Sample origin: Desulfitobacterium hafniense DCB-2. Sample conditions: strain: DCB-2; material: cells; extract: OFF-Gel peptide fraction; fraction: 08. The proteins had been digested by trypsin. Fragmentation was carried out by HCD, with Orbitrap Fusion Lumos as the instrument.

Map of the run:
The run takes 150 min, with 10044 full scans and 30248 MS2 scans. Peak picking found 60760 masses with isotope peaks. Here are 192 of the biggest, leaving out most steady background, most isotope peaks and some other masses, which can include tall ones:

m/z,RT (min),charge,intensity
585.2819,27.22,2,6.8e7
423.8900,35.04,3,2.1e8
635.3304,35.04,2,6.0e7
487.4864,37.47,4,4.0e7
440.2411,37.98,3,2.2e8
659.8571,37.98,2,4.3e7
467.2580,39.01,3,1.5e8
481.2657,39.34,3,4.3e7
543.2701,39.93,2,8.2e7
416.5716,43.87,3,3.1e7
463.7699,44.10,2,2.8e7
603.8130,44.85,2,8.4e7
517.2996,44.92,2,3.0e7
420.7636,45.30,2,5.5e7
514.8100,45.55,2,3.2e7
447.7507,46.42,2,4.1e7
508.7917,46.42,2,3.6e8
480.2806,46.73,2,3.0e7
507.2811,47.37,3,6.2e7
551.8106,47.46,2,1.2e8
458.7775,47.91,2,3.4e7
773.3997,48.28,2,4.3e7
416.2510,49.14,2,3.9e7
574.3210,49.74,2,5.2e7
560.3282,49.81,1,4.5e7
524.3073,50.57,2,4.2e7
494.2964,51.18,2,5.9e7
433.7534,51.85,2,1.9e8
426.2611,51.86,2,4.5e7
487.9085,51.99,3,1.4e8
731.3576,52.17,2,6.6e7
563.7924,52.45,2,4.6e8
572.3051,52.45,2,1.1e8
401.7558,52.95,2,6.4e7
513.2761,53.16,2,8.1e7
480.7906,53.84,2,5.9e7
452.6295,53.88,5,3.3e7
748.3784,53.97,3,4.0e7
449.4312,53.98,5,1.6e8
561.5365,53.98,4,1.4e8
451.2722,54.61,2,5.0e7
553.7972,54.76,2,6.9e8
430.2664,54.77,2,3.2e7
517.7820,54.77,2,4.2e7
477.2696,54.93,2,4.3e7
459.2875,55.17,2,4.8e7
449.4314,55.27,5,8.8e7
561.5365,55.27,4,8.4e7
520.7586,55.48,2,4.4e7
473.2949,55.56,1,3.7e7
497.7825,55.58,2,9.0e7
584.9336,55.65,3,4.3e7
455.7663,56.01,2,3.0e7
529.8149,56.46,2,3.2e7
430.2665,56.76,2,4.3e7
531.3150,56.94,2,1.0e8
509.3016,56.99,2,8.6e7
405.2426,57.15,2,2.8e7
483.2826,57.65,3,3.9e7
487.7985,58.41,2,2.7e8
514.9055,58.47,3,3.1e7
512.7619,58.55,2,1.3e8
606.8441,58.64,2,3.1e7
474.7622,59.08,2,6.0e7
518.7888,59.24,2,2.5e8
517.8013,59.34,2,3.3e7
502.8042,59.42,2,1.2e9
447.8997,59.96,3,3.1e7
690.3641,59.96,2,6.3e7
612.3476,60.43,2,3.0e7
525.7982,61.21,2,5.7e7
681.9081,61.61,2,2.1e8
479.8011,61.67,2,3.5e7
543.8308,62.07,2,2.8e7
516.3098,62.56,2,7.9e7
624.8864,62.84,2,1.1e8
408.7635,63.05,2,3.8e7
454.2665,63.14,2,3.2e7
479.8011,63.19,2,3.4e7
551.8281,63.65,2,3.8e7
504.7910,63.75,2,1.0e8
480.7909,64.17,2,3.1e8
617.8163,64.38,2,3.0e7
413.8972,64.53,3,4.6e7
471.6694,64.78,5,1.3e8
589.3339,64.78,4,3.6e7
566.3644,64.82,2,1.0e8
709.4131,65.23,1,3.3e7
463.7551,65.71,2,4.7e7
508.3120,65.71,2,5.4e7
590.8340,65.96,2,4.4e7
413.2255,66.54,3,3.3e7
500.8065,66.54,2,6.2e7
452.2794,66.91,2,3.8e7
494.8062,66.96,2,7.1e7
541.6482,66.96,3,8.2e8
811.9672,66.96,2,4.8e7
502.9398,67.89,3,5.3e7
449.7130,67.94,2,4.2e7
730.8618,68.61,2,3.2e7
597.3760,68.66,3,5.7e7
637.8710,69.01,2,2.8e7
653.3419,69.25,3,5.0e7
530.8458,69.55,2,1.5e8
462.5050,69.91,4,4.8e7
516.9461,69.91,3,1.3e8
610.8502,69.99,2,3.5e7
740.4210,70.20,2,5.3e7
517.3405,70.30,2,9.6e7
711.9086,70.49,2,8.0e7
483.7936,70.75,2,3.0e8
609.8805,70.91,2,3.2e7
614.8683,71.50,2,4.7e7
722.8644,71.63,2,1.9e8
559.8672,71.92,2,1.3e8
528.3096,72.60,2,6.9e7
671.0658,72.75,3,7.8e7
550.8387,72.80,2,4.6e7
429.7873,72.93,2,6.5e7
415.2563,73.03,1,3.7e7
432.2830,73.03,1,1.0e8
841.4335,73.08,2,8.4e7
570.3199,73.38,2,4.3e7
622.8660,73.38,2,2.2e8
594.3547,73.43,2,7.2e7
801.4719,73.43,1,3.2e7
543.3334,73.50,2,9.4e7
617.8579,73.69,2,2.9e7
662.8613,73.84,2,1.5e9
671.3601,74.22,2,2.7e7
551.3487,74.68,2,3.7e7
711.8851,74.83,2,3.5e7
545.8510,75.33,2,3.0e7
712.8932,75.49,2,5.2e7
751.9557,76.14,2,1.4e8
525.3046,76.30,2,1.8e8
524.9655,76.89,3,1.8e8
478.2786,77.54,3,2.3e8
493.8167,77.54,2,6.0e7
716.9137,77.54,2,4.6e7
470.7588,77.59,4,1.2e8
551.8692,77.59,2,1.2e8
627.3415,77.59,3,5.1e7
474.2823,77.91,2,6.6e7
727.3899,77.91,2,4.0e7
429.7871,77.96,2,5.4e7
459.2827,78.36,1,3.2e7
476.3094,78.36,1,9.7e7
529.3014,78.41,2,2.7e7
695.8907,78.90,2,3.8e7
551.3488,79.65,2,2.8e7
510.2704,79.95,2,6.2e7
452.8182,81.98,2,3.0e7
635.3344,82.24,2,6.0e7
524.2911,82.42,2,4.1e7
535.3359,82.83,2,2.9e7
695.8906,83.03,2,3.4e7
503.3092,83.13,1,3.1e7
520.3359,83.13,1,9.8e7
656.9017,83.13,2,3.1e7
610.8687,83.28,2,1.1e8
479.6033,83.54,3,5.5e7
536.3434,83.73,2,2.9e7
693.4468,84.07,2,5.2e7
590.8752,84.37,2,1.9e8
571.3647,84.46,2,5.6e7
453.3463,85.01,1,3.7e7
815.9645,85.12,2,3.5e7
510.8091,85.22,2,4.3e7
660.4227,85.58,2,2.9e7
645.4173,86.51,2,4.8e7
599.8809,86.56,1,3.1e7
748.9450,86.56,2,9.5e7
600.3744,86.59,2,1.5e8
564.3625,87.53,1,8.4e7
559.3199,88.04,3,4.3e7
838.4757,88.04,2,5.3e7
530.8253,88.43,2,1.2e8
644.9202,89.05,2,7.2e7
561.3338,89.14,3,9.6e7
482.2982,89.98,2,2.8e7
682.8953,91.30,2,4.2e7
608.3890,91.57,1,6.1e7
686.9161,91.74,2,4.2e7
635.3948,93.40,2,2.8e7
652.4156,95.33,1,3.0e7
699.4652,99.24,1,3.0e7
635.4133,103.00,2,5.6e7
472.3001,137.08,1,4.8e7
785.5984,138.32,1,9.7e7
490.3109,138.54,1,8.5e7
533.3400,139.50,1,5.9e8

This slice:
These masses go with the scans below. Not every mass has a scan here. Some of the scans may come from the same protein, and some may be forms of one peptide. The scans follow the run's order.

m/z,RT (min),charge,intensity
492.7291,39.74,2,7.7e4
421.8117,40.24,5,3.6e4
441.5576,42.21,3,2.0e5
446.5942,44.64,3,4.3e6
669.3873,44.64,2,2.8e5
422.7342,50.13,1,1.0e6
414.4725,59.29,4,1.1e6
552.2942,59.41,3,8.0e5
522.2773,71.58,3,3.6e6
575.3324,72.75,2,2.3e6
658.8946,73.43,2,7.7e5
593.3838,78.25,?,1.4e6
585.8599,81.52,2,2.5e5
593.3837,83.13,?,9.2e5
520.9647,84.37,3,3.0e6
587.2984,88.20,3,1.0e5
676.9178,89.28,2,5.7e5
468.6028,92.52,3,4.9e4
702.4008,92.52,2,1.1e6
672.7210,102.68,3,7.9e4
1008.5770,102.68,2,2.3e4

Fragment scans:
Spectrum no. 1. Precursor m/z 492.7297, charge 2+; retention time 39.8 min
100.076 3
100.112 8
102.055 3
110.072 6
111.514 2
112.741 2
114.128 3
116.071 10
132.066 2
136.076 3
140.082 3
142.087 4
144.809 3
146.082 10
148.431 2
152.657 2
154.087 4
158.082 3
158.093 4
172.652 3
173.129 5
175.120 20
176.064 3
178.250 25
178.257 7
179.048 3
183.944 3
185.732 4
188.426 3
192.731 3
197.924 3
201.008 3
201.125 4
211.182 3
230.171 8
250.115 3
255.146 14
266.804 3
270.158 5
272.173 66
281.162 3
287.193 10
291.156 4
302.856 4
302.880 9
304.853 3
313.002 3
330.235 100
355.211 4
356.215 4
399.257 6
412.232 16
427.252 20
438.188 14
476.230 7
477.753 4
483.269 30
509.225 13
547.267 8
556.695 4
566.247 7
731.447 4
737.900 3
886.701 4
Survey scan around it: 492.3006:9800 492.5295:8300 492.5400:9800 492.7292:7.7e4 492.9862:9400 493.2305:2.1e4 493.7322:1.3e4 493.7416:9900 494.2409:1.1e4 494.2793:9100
Peptide: (+229.16)-GC(+47.98)AGM(+15.99)PR
How sure: 90%
Protein: Aspartate--tRNA(Asp/Asn) ligase (aspS, B8FQR6)
Annotated peaks: y1 175.120 | y2 272.173 | y4 476.230 | y5 547.267 | b1 287.193 | b2 438.188 | b3 509.225 | b4 566.247 | y1-NH3 158.093 | y2-NH3 255.146 | y3-CH4SO 355.211 | y4-CH4SO 412.232 | y5-CH4SO 483.269 | tag ion 230.171

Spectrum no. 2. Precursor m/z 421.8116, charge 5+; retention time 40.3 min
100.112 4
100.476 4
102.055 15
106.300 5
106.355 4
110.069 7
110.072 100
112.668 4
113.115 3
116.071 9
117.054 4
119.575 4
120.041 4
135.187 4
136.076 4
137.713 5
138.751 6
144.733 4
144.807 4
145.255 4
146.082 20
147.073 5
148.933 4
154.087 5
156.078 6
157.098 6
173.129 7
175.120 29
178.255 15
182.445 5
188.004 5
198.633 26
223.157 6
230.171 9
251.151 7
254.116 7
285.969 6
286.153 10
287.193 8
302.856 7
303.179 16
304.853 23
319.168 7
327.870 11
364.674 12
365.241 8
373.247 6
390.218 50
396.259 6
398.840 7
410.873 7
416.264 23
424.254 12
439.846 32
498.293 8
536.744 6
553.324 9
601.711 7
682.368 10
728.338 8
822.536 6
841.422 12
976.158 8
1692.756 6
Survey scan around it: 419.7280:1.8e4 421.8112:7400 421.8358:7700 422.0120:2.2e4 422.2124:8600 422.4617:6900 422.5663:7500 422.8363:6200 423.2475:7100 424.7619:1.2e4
Peptide: (+229.16)-GHSC(+57.02)GLHTTNEEHIQR
How sure: 99%
Protein: Aldehyde dehydrogenase domain-containing protein (Dhaf_0190, B8FZH5)
Annotated peaks: y1 175.120 | y2 303.179 | y3 416.264 | y4 553.324 | y5 682.368 | b1 287.193 | b2 424.254 | b5 728.338 | b5++ 364.674 | b6 841.422 | y2-NH3 286.153 | a2 396.259 | imm(E) 102.055 | imm(H) 110.072 | tag ion 230.171

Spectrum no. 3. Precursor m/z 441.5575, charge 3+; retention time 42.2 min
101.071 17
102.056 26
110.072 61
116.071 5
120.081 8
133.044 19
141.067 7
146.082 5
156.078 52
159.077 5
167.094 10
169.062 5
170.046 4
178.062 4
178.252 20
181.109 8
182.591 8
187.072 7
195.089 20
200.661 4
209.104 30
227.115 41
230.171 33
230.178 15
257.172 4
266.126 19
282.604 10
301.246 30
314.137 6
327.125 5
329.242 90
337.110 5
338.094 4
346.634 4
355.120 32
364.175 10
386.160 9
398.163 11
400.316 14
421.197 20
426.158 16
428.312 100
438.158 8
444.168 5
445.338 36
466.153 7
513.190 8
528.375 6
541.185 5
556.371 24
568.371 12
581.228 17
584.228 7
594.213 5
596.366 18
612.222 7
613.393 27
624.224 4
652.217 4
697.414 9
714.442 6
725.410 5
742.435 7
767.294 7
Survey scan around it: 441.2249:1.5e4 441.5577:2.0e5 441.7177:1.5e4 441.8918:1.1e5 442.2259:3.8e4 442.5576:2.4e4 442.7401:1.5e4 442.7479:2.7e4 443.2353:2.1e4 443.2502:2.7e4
Peptide: (+229.16)-VVQGEC(+57.02)GHAH
How sure: 99%
Protein: 4Fe-4S ferredoxin (Dhaf_0249, B8G0P8)
Annotated peaks: y1 156.078 | y2 227.115 | y3 364.175 | y3++ 182.591 | y4 421.197 | y5 581.228 | y7 767.294 | b1 329.242 | b2 428.312 | b3 556.371 | b4 613.393 | b5 742.435 | y2-H2O 209.104 | y6-H2O++ 346.634 | b4-NH3 596.366 | b5-NH3 725.410 | a1 301.246 | a2 400.316 | a3 528.375 | a5 714.442 | int GE-CO 159.077 | int GH-CO 167.094 | int GE-H2O 169.062 | int GE 187.072 | int GH 195.089 | int GHA 266.126 | int C(+57.02)GH 355.120 | int C(+57.02)GHA 426.158 | imm(Q) 101.071 | imm(E) 102.056 | imm(H) 110.072 | imm(C(cam)) 133.044 | tag ion 230.171

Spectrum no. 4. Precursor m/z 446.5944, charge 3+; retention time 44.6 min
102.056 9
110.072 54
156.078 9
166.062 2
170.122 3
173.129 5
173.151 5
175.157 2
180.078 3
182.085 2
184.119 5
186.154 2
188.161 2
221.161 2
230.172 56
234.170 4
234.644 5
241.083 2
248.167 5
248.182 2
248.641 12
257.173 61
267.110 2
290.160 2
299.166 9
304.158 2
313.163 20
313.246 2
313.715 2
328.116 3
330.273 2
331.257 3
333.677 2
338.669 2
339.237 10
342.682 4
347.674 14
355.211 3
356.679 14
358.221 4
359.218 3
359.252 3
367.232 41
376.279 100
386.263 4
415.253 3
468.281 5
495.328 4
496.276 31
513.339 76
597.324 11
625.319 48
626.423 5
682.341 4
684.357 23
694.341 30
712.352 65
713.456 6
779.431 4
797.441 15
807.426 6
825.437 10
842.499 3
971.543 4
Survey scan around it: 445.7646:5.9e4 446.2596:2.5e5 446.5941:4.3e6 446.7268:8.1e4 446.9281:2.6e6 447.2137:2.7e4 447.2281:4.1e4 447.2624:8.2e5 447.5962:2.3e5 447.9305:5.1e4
Peptide: (+229.16)-HEESIHK(+229.16)
How sure: 99%
Protein: FAD dependent oxidoreductase (Dhaf_3145, B8G1B5)
Annotated peaks: y1 376.279 | y2 513.339 | y2++ 257.173 | y3 626.423 | y3++ 313.715 | y4 713.456 | y5 842.499 | y6 971.543 | b1 367.232 | b1++ 184.119 | b2 496.276 | b2++ 248.641 | b3 625.319 | b3++ 313.163 | b4 712.352 | b4++ 356.679 | b5 825.437 | y1-NH3 359.252 | y2-H2O 495.328 | b3-H2O++ 304.158 | b4-H2O 694.341 | b4-H2O++ 347.674 | b5-H2O 807.426 | a1 339.237 | a2 468.281 | a3 597.324 | a4 684.357 | a5 797.441 | imm(E) 102.056 | imm(H) 110.072 | tag ion 230.172

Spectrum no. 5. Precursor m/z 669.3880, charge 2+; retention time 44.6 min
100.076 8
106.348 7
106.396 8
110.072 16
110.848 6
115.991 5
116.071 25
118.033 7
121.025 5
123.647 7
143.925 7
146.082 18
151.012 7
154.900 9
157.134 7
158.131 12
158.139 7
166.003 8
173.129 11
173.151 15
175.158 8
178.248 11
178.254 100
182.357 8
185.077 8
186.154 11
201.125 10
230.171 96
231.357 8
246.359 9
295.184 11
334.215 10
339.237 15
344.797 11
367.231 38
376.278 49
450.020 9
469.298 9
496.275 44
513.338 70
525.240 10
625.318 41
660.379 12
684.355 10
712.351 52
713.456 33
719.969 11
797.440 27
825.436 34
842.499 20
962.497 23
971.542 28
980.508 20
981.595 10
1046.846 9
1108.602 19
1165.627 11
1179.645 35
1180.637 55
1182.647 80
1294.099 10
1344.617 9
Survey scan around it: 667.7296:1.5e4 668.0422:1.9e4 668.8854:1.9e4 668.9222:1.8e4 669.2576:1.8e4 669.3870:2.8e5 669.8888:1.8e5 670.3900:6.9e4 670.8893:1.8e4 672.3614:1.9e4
The same neutral mass as scan 4, in a different charge state and at about the same time. Recurring here: scan 4's b3, b4, b5, y1, y2, y4, y5 and y6.
Peptide: (+229.16)-HEESIHK(+229.16)
How sure: 99%
Protein: FAD dependent oxidoreductase (Dhaf_3145, B8G1B5)
Annotated peaks: y1 376.278 | y2 513.338 | y4 713.456 | y5 842.499 | y6 971.542 | b1 367.231 | b2 496.275 | b3 625.318 | b4 712.351 | b5 825.436 | b6 962.497 | a1 339.237 | a4 684.355 | a5 797.440 | prec-H2O++ 660.379 | imm(H) 110.072 | tag ion 230.171

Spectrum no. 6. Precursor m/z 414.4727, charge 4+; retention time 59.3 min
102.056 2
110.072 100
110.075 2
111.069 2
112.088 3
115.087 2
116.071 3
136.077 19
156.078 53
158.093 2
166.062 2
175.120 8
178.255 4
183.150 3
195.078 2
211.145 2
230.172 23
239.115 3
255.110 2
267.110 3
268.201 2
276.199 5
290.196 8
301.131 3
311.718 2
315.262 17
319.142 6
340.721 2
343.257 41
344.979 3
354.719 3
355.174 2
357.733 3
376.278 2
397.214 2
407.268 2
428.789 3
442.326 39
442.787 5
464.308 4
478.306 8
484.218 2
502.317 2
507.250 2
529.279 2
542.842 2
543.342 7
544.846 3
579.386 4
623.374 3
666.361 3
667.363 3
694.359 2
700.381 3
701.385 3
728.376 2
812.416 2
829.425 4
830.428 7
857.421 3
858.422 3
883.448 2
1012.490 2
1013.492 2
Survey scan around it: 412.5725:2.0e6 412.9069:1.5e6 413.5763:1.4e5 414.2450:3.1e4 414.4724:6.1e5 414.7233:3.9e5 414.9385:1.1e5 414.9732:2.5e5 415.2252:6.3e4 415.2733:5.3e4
Peptide: (+229.16)-LVHEM(+15.99)DRPLYH
How sure: 98%
Protein: UPF0182 protein DSY1630 (DSY1630, Q24X23)
Annotated peaks: y1 156.078 | y2 319.142 | y4 529.279 | b1 343.257 | b2 442.326 | b3 579.386 | b3++ 290.196 | b4++ 354.719 | y2-H2O 301.131 | y7-CH4SO 883.448 | y8-CH4SO 1012.490 | a1 315.262 | int PL-CO 183.150 | int PL 211.145 | int HE-CO 239.115 | int HE 267.110 | imm(E) 102.056 | imm(H) 110.072 | imm(R-NH3) 112.088 | imm(Y) 136.077 | tag ion 230.172 | y8-CH4SO iso1 1013.492

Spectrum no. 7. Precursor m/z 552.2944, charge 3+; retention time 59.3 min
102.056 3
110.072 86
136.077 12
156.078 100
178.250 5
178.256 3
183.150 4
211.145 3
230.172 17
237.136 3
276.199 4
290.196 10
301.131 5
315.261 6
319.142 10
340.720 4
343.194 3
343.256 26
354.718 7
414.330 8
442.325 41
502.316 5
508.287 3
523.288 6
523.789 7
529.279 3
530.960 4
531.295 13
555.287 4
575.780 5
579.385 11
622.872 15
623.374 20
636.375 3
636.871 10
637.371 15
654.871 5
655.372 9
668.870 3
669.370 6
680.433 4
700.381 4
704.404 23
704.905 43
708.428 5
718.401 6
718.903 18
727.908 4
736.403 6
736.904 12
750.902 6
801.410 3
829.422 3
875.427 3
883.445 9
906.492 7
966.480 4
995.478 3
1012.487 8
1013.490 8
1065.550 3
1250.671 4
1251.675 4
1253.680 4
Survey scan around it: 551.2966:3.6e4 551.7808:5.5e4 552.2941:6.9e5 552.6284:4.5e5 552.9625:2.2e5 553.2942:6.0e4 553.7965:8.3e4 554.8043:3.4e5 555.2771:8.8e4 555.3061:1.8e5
The same neutral mass as scan 6, in a different charge state and at about the same time. Recurring here: scan 6's b1, b2, b3, b3++, b4++, y1, y2 and y4.
Peptide: (+229.16)-LVHEM(+15.99)DRPLYH
How sure: 99%
Protein: UPF0182 protein DSY1630 (DSY1630, Q24X23)
Annotated peaks: y1 156.078 | y2 319.142 | y4 529.279 | y5++ 343.194 | b1 343.256 | b2 442.325 | b3 579.385 | b3++ 290.196 | b4 708.428 | b4++ 354.718 | b9++ 668.870 | y2-H2O 301.131 | y7-CH4SO 883.445 | y8-CH4SO 1012.487 | b6-CH4SO 906.492 | b7-NH3++ 555.287 | a1 315.261 | a2 414.330 | a4 680.433 | prec-CH4SO+++ 530.960 | int PL-CO 183.150 | int PL 211.145 | int VH 237.136 | imm(E) 102.056 | imm(H) 110.072 | imm(Y) 136.077 | tag ion 230.172 | y8-CH4SO iso1 1013.490

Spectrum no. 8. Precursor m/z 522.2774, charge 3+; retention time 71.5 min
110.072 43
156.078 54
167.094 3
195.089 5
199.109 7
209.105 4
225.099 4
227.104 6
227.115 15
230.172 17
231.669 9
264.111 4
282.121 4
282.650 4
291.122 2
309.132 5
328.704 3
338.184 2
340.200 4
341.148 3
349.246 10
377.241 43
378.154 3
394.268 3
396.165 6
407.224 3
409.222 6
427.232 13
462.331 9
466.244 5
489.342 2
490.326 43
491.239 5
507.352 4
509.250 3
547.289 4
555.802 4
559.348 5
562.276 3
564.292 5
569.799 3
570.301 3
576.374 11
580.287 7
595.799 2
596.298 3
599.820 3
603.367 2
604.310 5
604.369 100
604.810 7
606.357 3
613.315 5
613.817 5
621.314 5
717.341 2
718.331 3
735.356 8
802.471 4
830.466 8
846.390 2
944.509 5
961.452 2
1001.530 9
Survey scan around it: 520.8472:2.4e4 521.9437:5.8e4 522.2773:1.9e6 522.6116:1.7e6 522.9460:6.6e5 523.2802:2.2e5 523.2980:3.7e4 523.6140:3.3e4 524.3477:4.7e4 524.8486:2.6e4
Peptide: (+229.16)-FINPENGHSLAH
How sure: 99%
Protein: FAD dependent oxidoreductase (Dhaf_3145, B8G1B5)
Annotated peaks: y1 156.078 | y2 227.115 | y3 340.200 | y4 427.232 | y5 564.292 | y5++ 282.650 | y6 621.314 | y7 735.356 | y9 961.452 | b1 377.241 | b2 490.326 | b3 604.369 | b5 830.466 | b6 944.509 | b7 1001.530 | b8++ 569.799 | b9++ 613.315 | y2-H2O 209.105 | y4-H2O 409.222 | y7-H2O 717.341 | y7-NH3 718.331 | y8-H2O 846.390 | b9-H2O++ 604.310 | a1 349.246 | a2 462.331 | a3 576.374 | a5 802.471 | int GH-CO 167.094 | int GH 195.089 | int PE-CO 199.109 | int HS 225.099 | int PE 227.104 | int GHS-H2O 264.111 | int GHS 282.121 | int NGH 309.132 | int HSL 338.184 | int NPE 341.148 | int NGHS 396.165 | imm(H) 110.072 | tag ion 230.172 | b8++ iso1 570.301 | b9-H2O++ iso1 604.810 | b9++ iso1 613.817

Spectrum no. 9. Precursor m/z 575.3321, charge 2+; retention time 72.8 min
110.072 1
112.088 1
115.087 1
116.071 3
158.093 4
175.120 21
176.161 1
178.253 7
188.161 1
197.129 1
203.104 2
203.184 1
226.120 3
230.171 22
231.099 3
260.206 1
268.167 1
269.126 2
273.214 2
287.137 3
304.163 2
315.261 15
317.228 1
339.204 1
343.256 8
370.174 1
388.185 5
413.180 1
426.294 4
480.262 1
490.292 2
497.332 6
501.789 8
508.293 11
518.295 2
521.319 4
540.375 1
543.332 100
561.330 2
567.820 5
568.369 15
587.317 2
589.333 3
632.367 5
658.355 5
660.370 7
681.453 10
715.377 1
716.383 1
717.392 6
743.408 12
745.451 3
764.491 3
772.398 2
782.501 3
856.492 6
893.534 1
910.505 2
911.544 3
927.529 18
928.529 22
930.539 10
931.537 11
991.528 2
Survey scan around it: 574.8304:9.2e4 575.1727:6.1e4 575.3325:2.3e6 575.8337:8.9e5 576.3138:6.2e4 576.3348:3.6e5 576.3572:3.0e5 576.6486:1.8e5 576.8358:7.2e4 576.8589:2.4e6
Peptide: (+229.16)-LM(+15.99)AALTER
How sure: 99%
Protein: Glutamine--scyllo-inositol transaminase (Dhaf_4493, B8FWJ6)
Annotated peaks: y1 175.120 | y2 304.163 | y4 518.295 | y5 589.333 | y6 660.370 | b1 343.256 | b2 490.292 | b3 561.330 | b4 632.367 | b5 745.451 | y1-NH3 158.093 | y2-NH3 287.137 | y3-NH3 388.185 | y7-CH4SO 743.408 | b2-CH4SO 426.294 | b3-CH4SO 497.332 | b4-CH4SO 568.369 | b5-CH4SO 681.453 | b6-CH4SO 782.501 | b7-CH4SO 911.544 | a1 315.261 | prec-CH4SO++ 543.332 | imm(R-NH3) 112.088 | tag ion 230.171

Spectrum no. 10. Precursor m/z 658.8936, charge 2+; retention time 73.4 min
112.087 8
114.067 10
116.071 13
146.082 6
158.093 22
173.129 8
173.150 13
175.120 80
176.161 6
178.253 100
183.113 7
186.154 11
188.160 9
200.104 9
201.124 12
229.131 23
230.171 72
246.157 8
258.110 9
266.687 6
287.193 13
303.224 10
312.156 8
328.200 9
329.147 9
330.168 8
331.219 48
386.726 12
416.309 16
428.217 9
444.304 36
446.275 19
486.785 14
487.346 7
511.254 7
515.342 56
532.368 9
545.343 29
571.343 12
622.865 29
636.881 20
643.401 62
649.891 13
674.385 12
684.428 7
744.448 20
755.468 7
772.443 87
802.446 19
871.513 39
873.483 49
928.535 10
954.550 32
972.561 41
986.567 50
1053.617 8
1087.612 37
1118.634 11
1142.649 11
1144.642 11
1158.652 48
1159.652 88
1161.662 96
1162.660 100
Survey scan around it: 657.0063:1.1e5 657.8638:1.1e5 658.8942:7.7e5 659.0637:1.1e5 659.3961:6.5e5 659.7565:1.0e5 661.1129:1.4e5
Peptide: (+229.16)-TLAQEVTVAR
How sure: 99%
Protein: FAD dependent oxidoreductase (Dhaf_3145, B8G1B5)
Annotated peaks: y1 175.120 | y2 246.157 | y4 446.275 | y5 545.343 | y6 674.385 | y7 802.446 | y8 873.483 | y9 986.567 | b1 331.219 | b2 444.304 | b3 515.342 | b4 643.401 | b5 772.443 | b6 871.513 | b7 972.561 | y1-NH3 158.093 | y2-NH3 229.131 | y3-NH3 328.200 | b7-H2O 954.550 | b8-H2O 1053.617 | a1 303.224 | a2 416.309 | a3 487.346 | a5 744.448 | prec-H2O++ 649.891 | int VT-CO 173.129 | int VT-H2O 183.113 | int AQ 200.104 | int VT 201.124 | int QE 258.110 | int EVT-H2O 312.156 | int AQE 329.147 | int EVT 330.168 | int AQEV 428.217 | imm(R-NH3) 112.087 | tag ion 230.171

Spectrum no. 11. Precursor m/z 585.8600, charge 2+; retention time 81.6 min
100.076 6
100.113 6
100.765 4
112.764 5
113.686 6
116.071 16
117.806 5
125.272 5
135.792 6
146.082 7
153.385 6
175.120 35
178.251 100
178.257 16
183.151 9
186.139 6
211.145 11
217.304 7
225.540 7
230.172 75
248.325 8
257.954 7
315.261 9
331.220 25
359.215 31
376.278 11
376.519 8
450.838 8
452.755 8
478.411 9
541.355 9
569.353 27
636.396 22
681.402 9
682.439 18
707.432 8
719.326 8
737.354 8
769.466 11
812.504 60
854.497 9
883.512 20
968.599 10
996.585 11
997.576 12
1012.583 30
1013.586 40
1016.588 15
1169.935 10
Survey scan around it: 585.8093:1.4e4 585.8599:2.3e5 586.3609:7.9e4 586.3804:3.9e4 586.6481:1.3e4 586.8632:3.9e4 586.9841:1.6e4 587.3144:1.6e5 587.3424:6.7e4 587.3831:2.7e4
Peptide: (+229.16)-EPLLSNIR
How sure: 80%
Protein: tRNA modification GTPase MnmE (mnmE, Q24M98), if the peptide is right
Annotated peaks: y1 175.120 | y7 812.504 | b1 359.215 | b3 569.353 | b4 682.439 | b5 769.466 | b6 883.512 | a1 331.220 | a3 541.355 | tag ion 230.172

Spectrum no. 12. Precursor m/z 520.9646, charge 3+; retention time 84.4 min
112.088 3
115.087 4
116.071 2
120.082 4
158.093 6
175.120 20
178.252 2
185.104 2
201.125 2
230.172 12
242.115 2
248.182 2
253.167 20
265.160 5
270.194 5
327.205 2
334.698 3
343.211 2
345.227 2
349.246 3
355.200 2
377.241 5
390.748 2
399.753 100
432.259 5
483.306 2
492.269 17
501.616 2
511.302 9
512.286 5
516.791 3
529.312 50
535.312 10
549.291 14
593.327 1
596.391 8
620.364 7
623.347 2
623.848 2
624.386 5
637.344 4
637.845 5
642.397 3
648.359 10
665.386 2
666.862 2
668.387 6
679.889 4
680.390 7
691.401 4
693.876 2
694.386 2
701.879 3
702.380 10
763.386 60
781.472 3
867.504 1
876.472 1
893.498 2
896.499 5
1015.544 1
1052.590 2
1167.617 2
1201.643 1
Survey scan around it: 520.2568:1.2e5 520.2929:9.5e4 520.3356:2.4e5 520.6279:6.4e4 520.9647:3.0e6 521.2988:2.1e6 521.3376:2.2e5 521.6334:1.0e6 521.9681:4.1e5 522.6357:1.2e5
Peptide: (+229.16)-FDGVDLRPSGLR
How sure: 99%
Protein: Histidinol dehydrogenase (hisD, B8FP19)
Annotated peaks: y1 175.120 | y3 345.227 | y4 432.259 | y5 529.312 | y5++ 265.160 | y6++ 343.211 | y7++ 399.753 | y10++ 535.312 | b1 377.241 | b2 492.269 | b3 549.291 | b4 648.359 | b5 763.386 | b6 876.472 | b7++ 516.791 | b10++ 637.344 | y1-NH3 158.093 | y2-H2O 270.194 | y5-H2O 511.302 | y5-NH3 512.286 | y6-NH3 668.387 | y6-NH3++ 334.698 | y7-NH3 781.472 | y7-H2O++ 390.748 | y8-NH3 896.499 | y10-NH3 1052.590 | y11-NH3 1167.617 | b7-NH3 1015.544 | a1 349.246 | a4 620.364 | int PSG 242.115 | int PSGL 355.200 | imm(R-NH3) 112.088 | imm(F) 120.082 | tag ion 230.172 | b10++ iso1 637.845

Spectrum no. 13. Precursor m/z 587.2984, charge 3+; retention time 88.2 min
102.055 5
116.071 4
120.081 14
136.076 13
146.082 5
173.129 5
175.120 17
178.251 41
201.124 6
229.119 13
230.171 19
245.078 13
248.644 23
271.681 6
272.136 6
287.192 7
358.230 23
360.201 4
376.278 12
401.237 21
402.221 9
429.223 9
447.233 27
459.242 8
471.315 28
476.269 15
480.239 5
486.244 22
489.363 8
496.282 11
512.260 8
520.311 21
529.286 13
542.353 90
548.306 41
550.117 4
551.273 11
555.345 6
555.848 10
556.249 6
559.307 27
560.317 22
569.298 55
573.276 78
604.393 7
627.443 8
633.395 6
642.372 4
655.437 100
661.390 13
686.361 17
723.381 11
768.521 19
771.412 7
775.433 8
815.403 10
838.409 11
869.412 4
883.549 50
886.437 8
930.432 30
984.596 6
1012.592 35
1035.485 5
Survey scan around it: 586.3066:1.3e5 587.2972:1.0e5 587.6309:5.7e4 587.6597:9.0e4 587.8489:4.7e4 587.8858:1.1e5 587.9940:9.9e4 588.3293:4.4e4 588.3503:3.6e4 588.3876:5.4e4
Peptide: (+229.16)-GNFLNM(+15.99)DYLSANR
How sure: 99%
Protein: Elongation factor 4 (lepA, B8FUP2)
Annotated peaks: y1 175.120 | y3 360.201 | y4 447.233 | y5 560.317 | y6 723.381 | y7 838.409 | b1 287.192 | b2 401.237 | b3 548.306 | b4 661.390 | b5 775.433 | y2-NH3 272.136 | y4-H2O 429.223 | y9-CH4SO 1035.485 | a3 520.311 | a4 633.395 | imm(F) 120.081 | imm(Y) 136.076 | tag ion 230.171

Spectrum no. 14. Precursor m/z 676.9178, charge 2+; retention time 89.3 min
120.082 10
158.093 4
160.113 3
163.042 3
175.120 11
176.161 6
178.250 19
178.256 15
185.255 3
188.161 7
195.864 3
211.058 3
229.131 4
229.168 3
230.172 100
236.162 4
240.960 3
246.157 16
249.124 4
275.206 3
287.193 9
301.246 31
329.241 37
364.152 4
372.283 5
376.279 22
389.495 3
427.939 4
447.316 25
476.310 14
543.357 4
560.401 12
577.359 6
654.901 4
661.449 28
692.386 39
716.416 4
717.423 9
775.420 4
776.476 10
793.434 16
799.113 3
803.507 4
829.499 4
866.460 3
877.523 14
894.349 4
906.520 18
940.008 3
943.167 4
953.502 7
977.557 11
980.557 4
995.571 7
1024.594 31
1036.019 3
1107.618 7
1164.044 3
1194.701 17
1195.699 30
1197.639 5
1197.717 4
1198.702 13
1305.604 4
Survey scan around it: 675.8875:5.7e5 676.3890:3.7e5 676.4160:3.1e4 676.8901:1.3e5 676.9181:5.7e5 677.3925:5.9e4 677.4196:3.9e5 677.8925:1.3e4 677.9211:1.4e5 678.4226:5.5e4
Peptide: (+229.16)-VFTDTLAK(+229.16)
How sure: 99%
Protein: Aspartate--tRNA(Asp/Asn) ligase (aspS, B8FQR6)
Annotated peaks: y1 376.279 | y2 447.316 | y3 560.401 | y4 661.449 | y5 776.476 | y6 877.523 | y7 1024.594 | b1 329.241 | b2 476.310 | b3 577.359 | b4 692.386 | b5 793.434 | b6 906.520 | b7 977.557 | b5-H2O 775.420 | a1 301.246 | int FT 249.124 | int FTD 364.152 | imm(F) 120.082 | tag ion 230.172

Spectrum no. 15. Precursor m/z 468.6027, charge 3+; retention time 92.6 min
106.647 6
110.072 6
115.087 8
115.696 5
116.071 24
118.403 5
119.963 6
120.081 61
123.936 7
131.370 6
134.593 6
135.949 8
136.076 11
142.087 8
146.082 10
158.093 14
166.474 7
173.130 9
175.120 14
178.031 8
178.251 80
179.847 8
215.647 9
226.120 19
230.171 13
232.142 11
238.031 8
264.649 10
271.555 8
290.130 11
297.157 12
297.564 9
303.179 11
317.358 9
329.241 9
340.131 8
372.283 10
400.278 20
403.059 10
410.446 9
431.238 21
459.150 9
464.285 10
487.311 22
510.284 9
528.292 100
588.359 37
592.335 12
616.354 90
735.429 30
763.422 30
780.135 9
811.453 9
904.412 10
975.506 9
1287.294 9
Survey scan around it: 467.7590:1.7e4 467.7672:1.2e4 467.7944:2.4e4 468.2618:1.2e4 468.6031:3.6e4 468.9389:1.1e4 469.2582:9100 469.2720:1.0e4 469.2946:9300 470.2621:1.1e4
Peptide: (+229.16)-GLSEFIPQAGR
How sure: 99%
Protein: Lipid II isoglutaminyl synthase (glutamine-hydrolyzing) subunit MurT (murT, B8G283)
Annotated peaks: y1 175.120 | y2 232.142 | y3 303.179 | y4 431.238 | y5 528.292 | y5++ 264.649 | b2 400.278 | b3 487.311 | b4 616.354 | b5 763.422 | y1-NH3 158.093 | a2 372.283 | a4 588.359 | a5 735.429 | int PQ 226.120 | int PQA 297.157 | imm(F) 120.081 | tag ion 230.171

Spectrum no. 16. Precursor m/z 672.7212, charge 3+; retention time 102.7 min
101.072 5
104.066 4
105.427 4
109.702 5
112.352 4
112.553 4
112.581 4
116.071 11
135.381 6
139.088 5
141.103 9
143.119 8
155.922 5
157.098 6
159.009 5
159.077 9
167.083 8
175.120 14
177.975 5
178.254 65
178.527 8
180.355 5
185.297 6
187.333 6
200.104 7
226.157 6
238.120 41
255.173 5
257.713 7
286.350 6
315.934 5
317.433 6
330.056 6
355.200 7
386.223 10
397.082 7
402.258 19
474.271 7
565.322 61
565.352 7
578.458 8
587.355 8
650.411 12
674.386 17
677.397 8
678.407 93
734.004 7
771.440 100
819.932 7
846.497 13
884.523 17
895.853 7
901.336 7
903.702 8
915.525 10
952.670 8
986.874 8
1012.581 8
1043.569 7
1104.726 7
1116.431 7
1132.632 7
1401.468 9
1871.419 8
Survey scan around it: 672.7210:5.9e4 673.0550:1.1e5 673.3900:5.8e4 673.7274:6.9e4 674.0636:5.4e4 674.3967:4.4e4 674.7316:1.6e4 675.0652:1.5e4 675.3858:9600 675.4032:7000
Peptide: (+229.16)-TAYLPASAQLPSLGIER
How sure: 99%
Protein: Inner-membrane translocator (Dhaf_2257, B8FSS7)
Annotated peaks: y1 175.120 | y4 474.271 | y5 587.355 | y6 674.386 | y7 771.440 | y7++ 386.223 | y8 884.523 | y9 1012.581 | b2 402.258 | b3 565.322 | b4 678.407 | b6 846.497 | b9 1132.632 | b7-H2O 915.525 | a4 650.411 | int AS 159.077 | int AQ 200.104 | int PSLG 355.200 | imm(Q) 101.072

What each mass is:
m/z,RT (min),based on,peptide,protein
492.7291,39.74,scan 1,(+229.16)-GC(+47.98)AGM(+15.99)PR,aspS
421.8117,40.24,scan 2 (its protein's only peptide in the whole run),(+229.16)-GHSC(+57.02)GLHTTNEEHIQR,Aldehyde dehydrogenase domain-containing protein (B8FZH5) (rests on one peptide)
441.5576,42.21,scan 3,(+229.16)-VVQGEC(+57.02)GHAH,4Fe-4S ferredoxin (B8G0P8)
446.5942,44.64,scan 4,(+229.16)-HEESIHK(+229.16),FAD dependent oxidoreductase (B8G1B5)
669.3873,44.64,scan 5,(+229.16)-HEESIHK(+229.16),FAD dependent oxidoreductase (B8G1B5)
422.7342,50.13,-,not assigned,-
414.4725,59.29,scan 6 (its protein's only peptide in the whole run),(+229.16)-LVHEM(+15.99)DRPLYH,DSY1630 (rests on one peptide)
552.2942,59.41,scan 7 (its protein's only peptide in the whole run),(+229.16)-LVHEM(+15.99)DRPLYH,DSY1630 (rests on one peptide)
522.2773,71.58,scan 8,(+229.16)-FINPENGHSLAH,FAD dependent oxidoreductase (B8G1B5)
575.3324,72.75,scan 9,(+229.16)-LM(+15.99)AALTER,Glutamine--scyllo-inositol transaminase (B8FWJ6)
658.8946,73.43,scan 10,(+229.16)-TLAQEVTVAR,FAD dependent oxidoreductase (B8G1B5)
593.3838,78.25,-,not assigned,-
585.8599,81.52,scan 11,(+229.16)-EPLLSNIR (uncertain),"mnmE, if the peptide is right"
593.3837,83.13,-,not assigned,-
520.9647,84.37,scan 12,(+229.16)-FDGVDLRPSGLR,hisD
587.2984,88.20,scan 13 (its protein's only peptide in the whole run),(+229.16)-GNFLNM(+15.99)DYLSANR,lepA (rests on one peptide)
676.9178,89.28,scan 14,(+229.16)-VFTDTLAK(+229.16),aspS
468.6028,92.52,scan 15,(+229.16)-GLSEFIPQAGR,murT
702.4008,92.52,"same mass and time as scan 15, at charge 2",(+229.16)-GLSEFIPQAGR,murT
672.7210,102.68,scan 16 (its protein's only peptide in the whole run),(+229.16)-TAYLPASAQLPSLGIER,Inner-membrane translocator (B8FSS7) (rests on one peptide)
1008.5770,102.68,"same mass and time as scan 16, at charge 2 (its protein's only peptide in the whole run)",(+229.16)-TAYLPASAQLPSLGIER,Inner-membrane translocator (B8FSS7) (rests on one peptide)

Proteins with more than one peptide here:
- Scans 1 and 14: 2 peptides of Aspartate--tRNA(Asp/Asn) ligase (aspS, B8FQR6). These scans cover residues 312-319 and 330-336 of its 592 residues.
- Scans 4, 5, 8 and 10: 3 peptides of FAD dependent oxidoreductase (Dhaf_3145, B8G1B5). These scans cover residues 550-556, 594-603 and 720-731 of its 769 residues.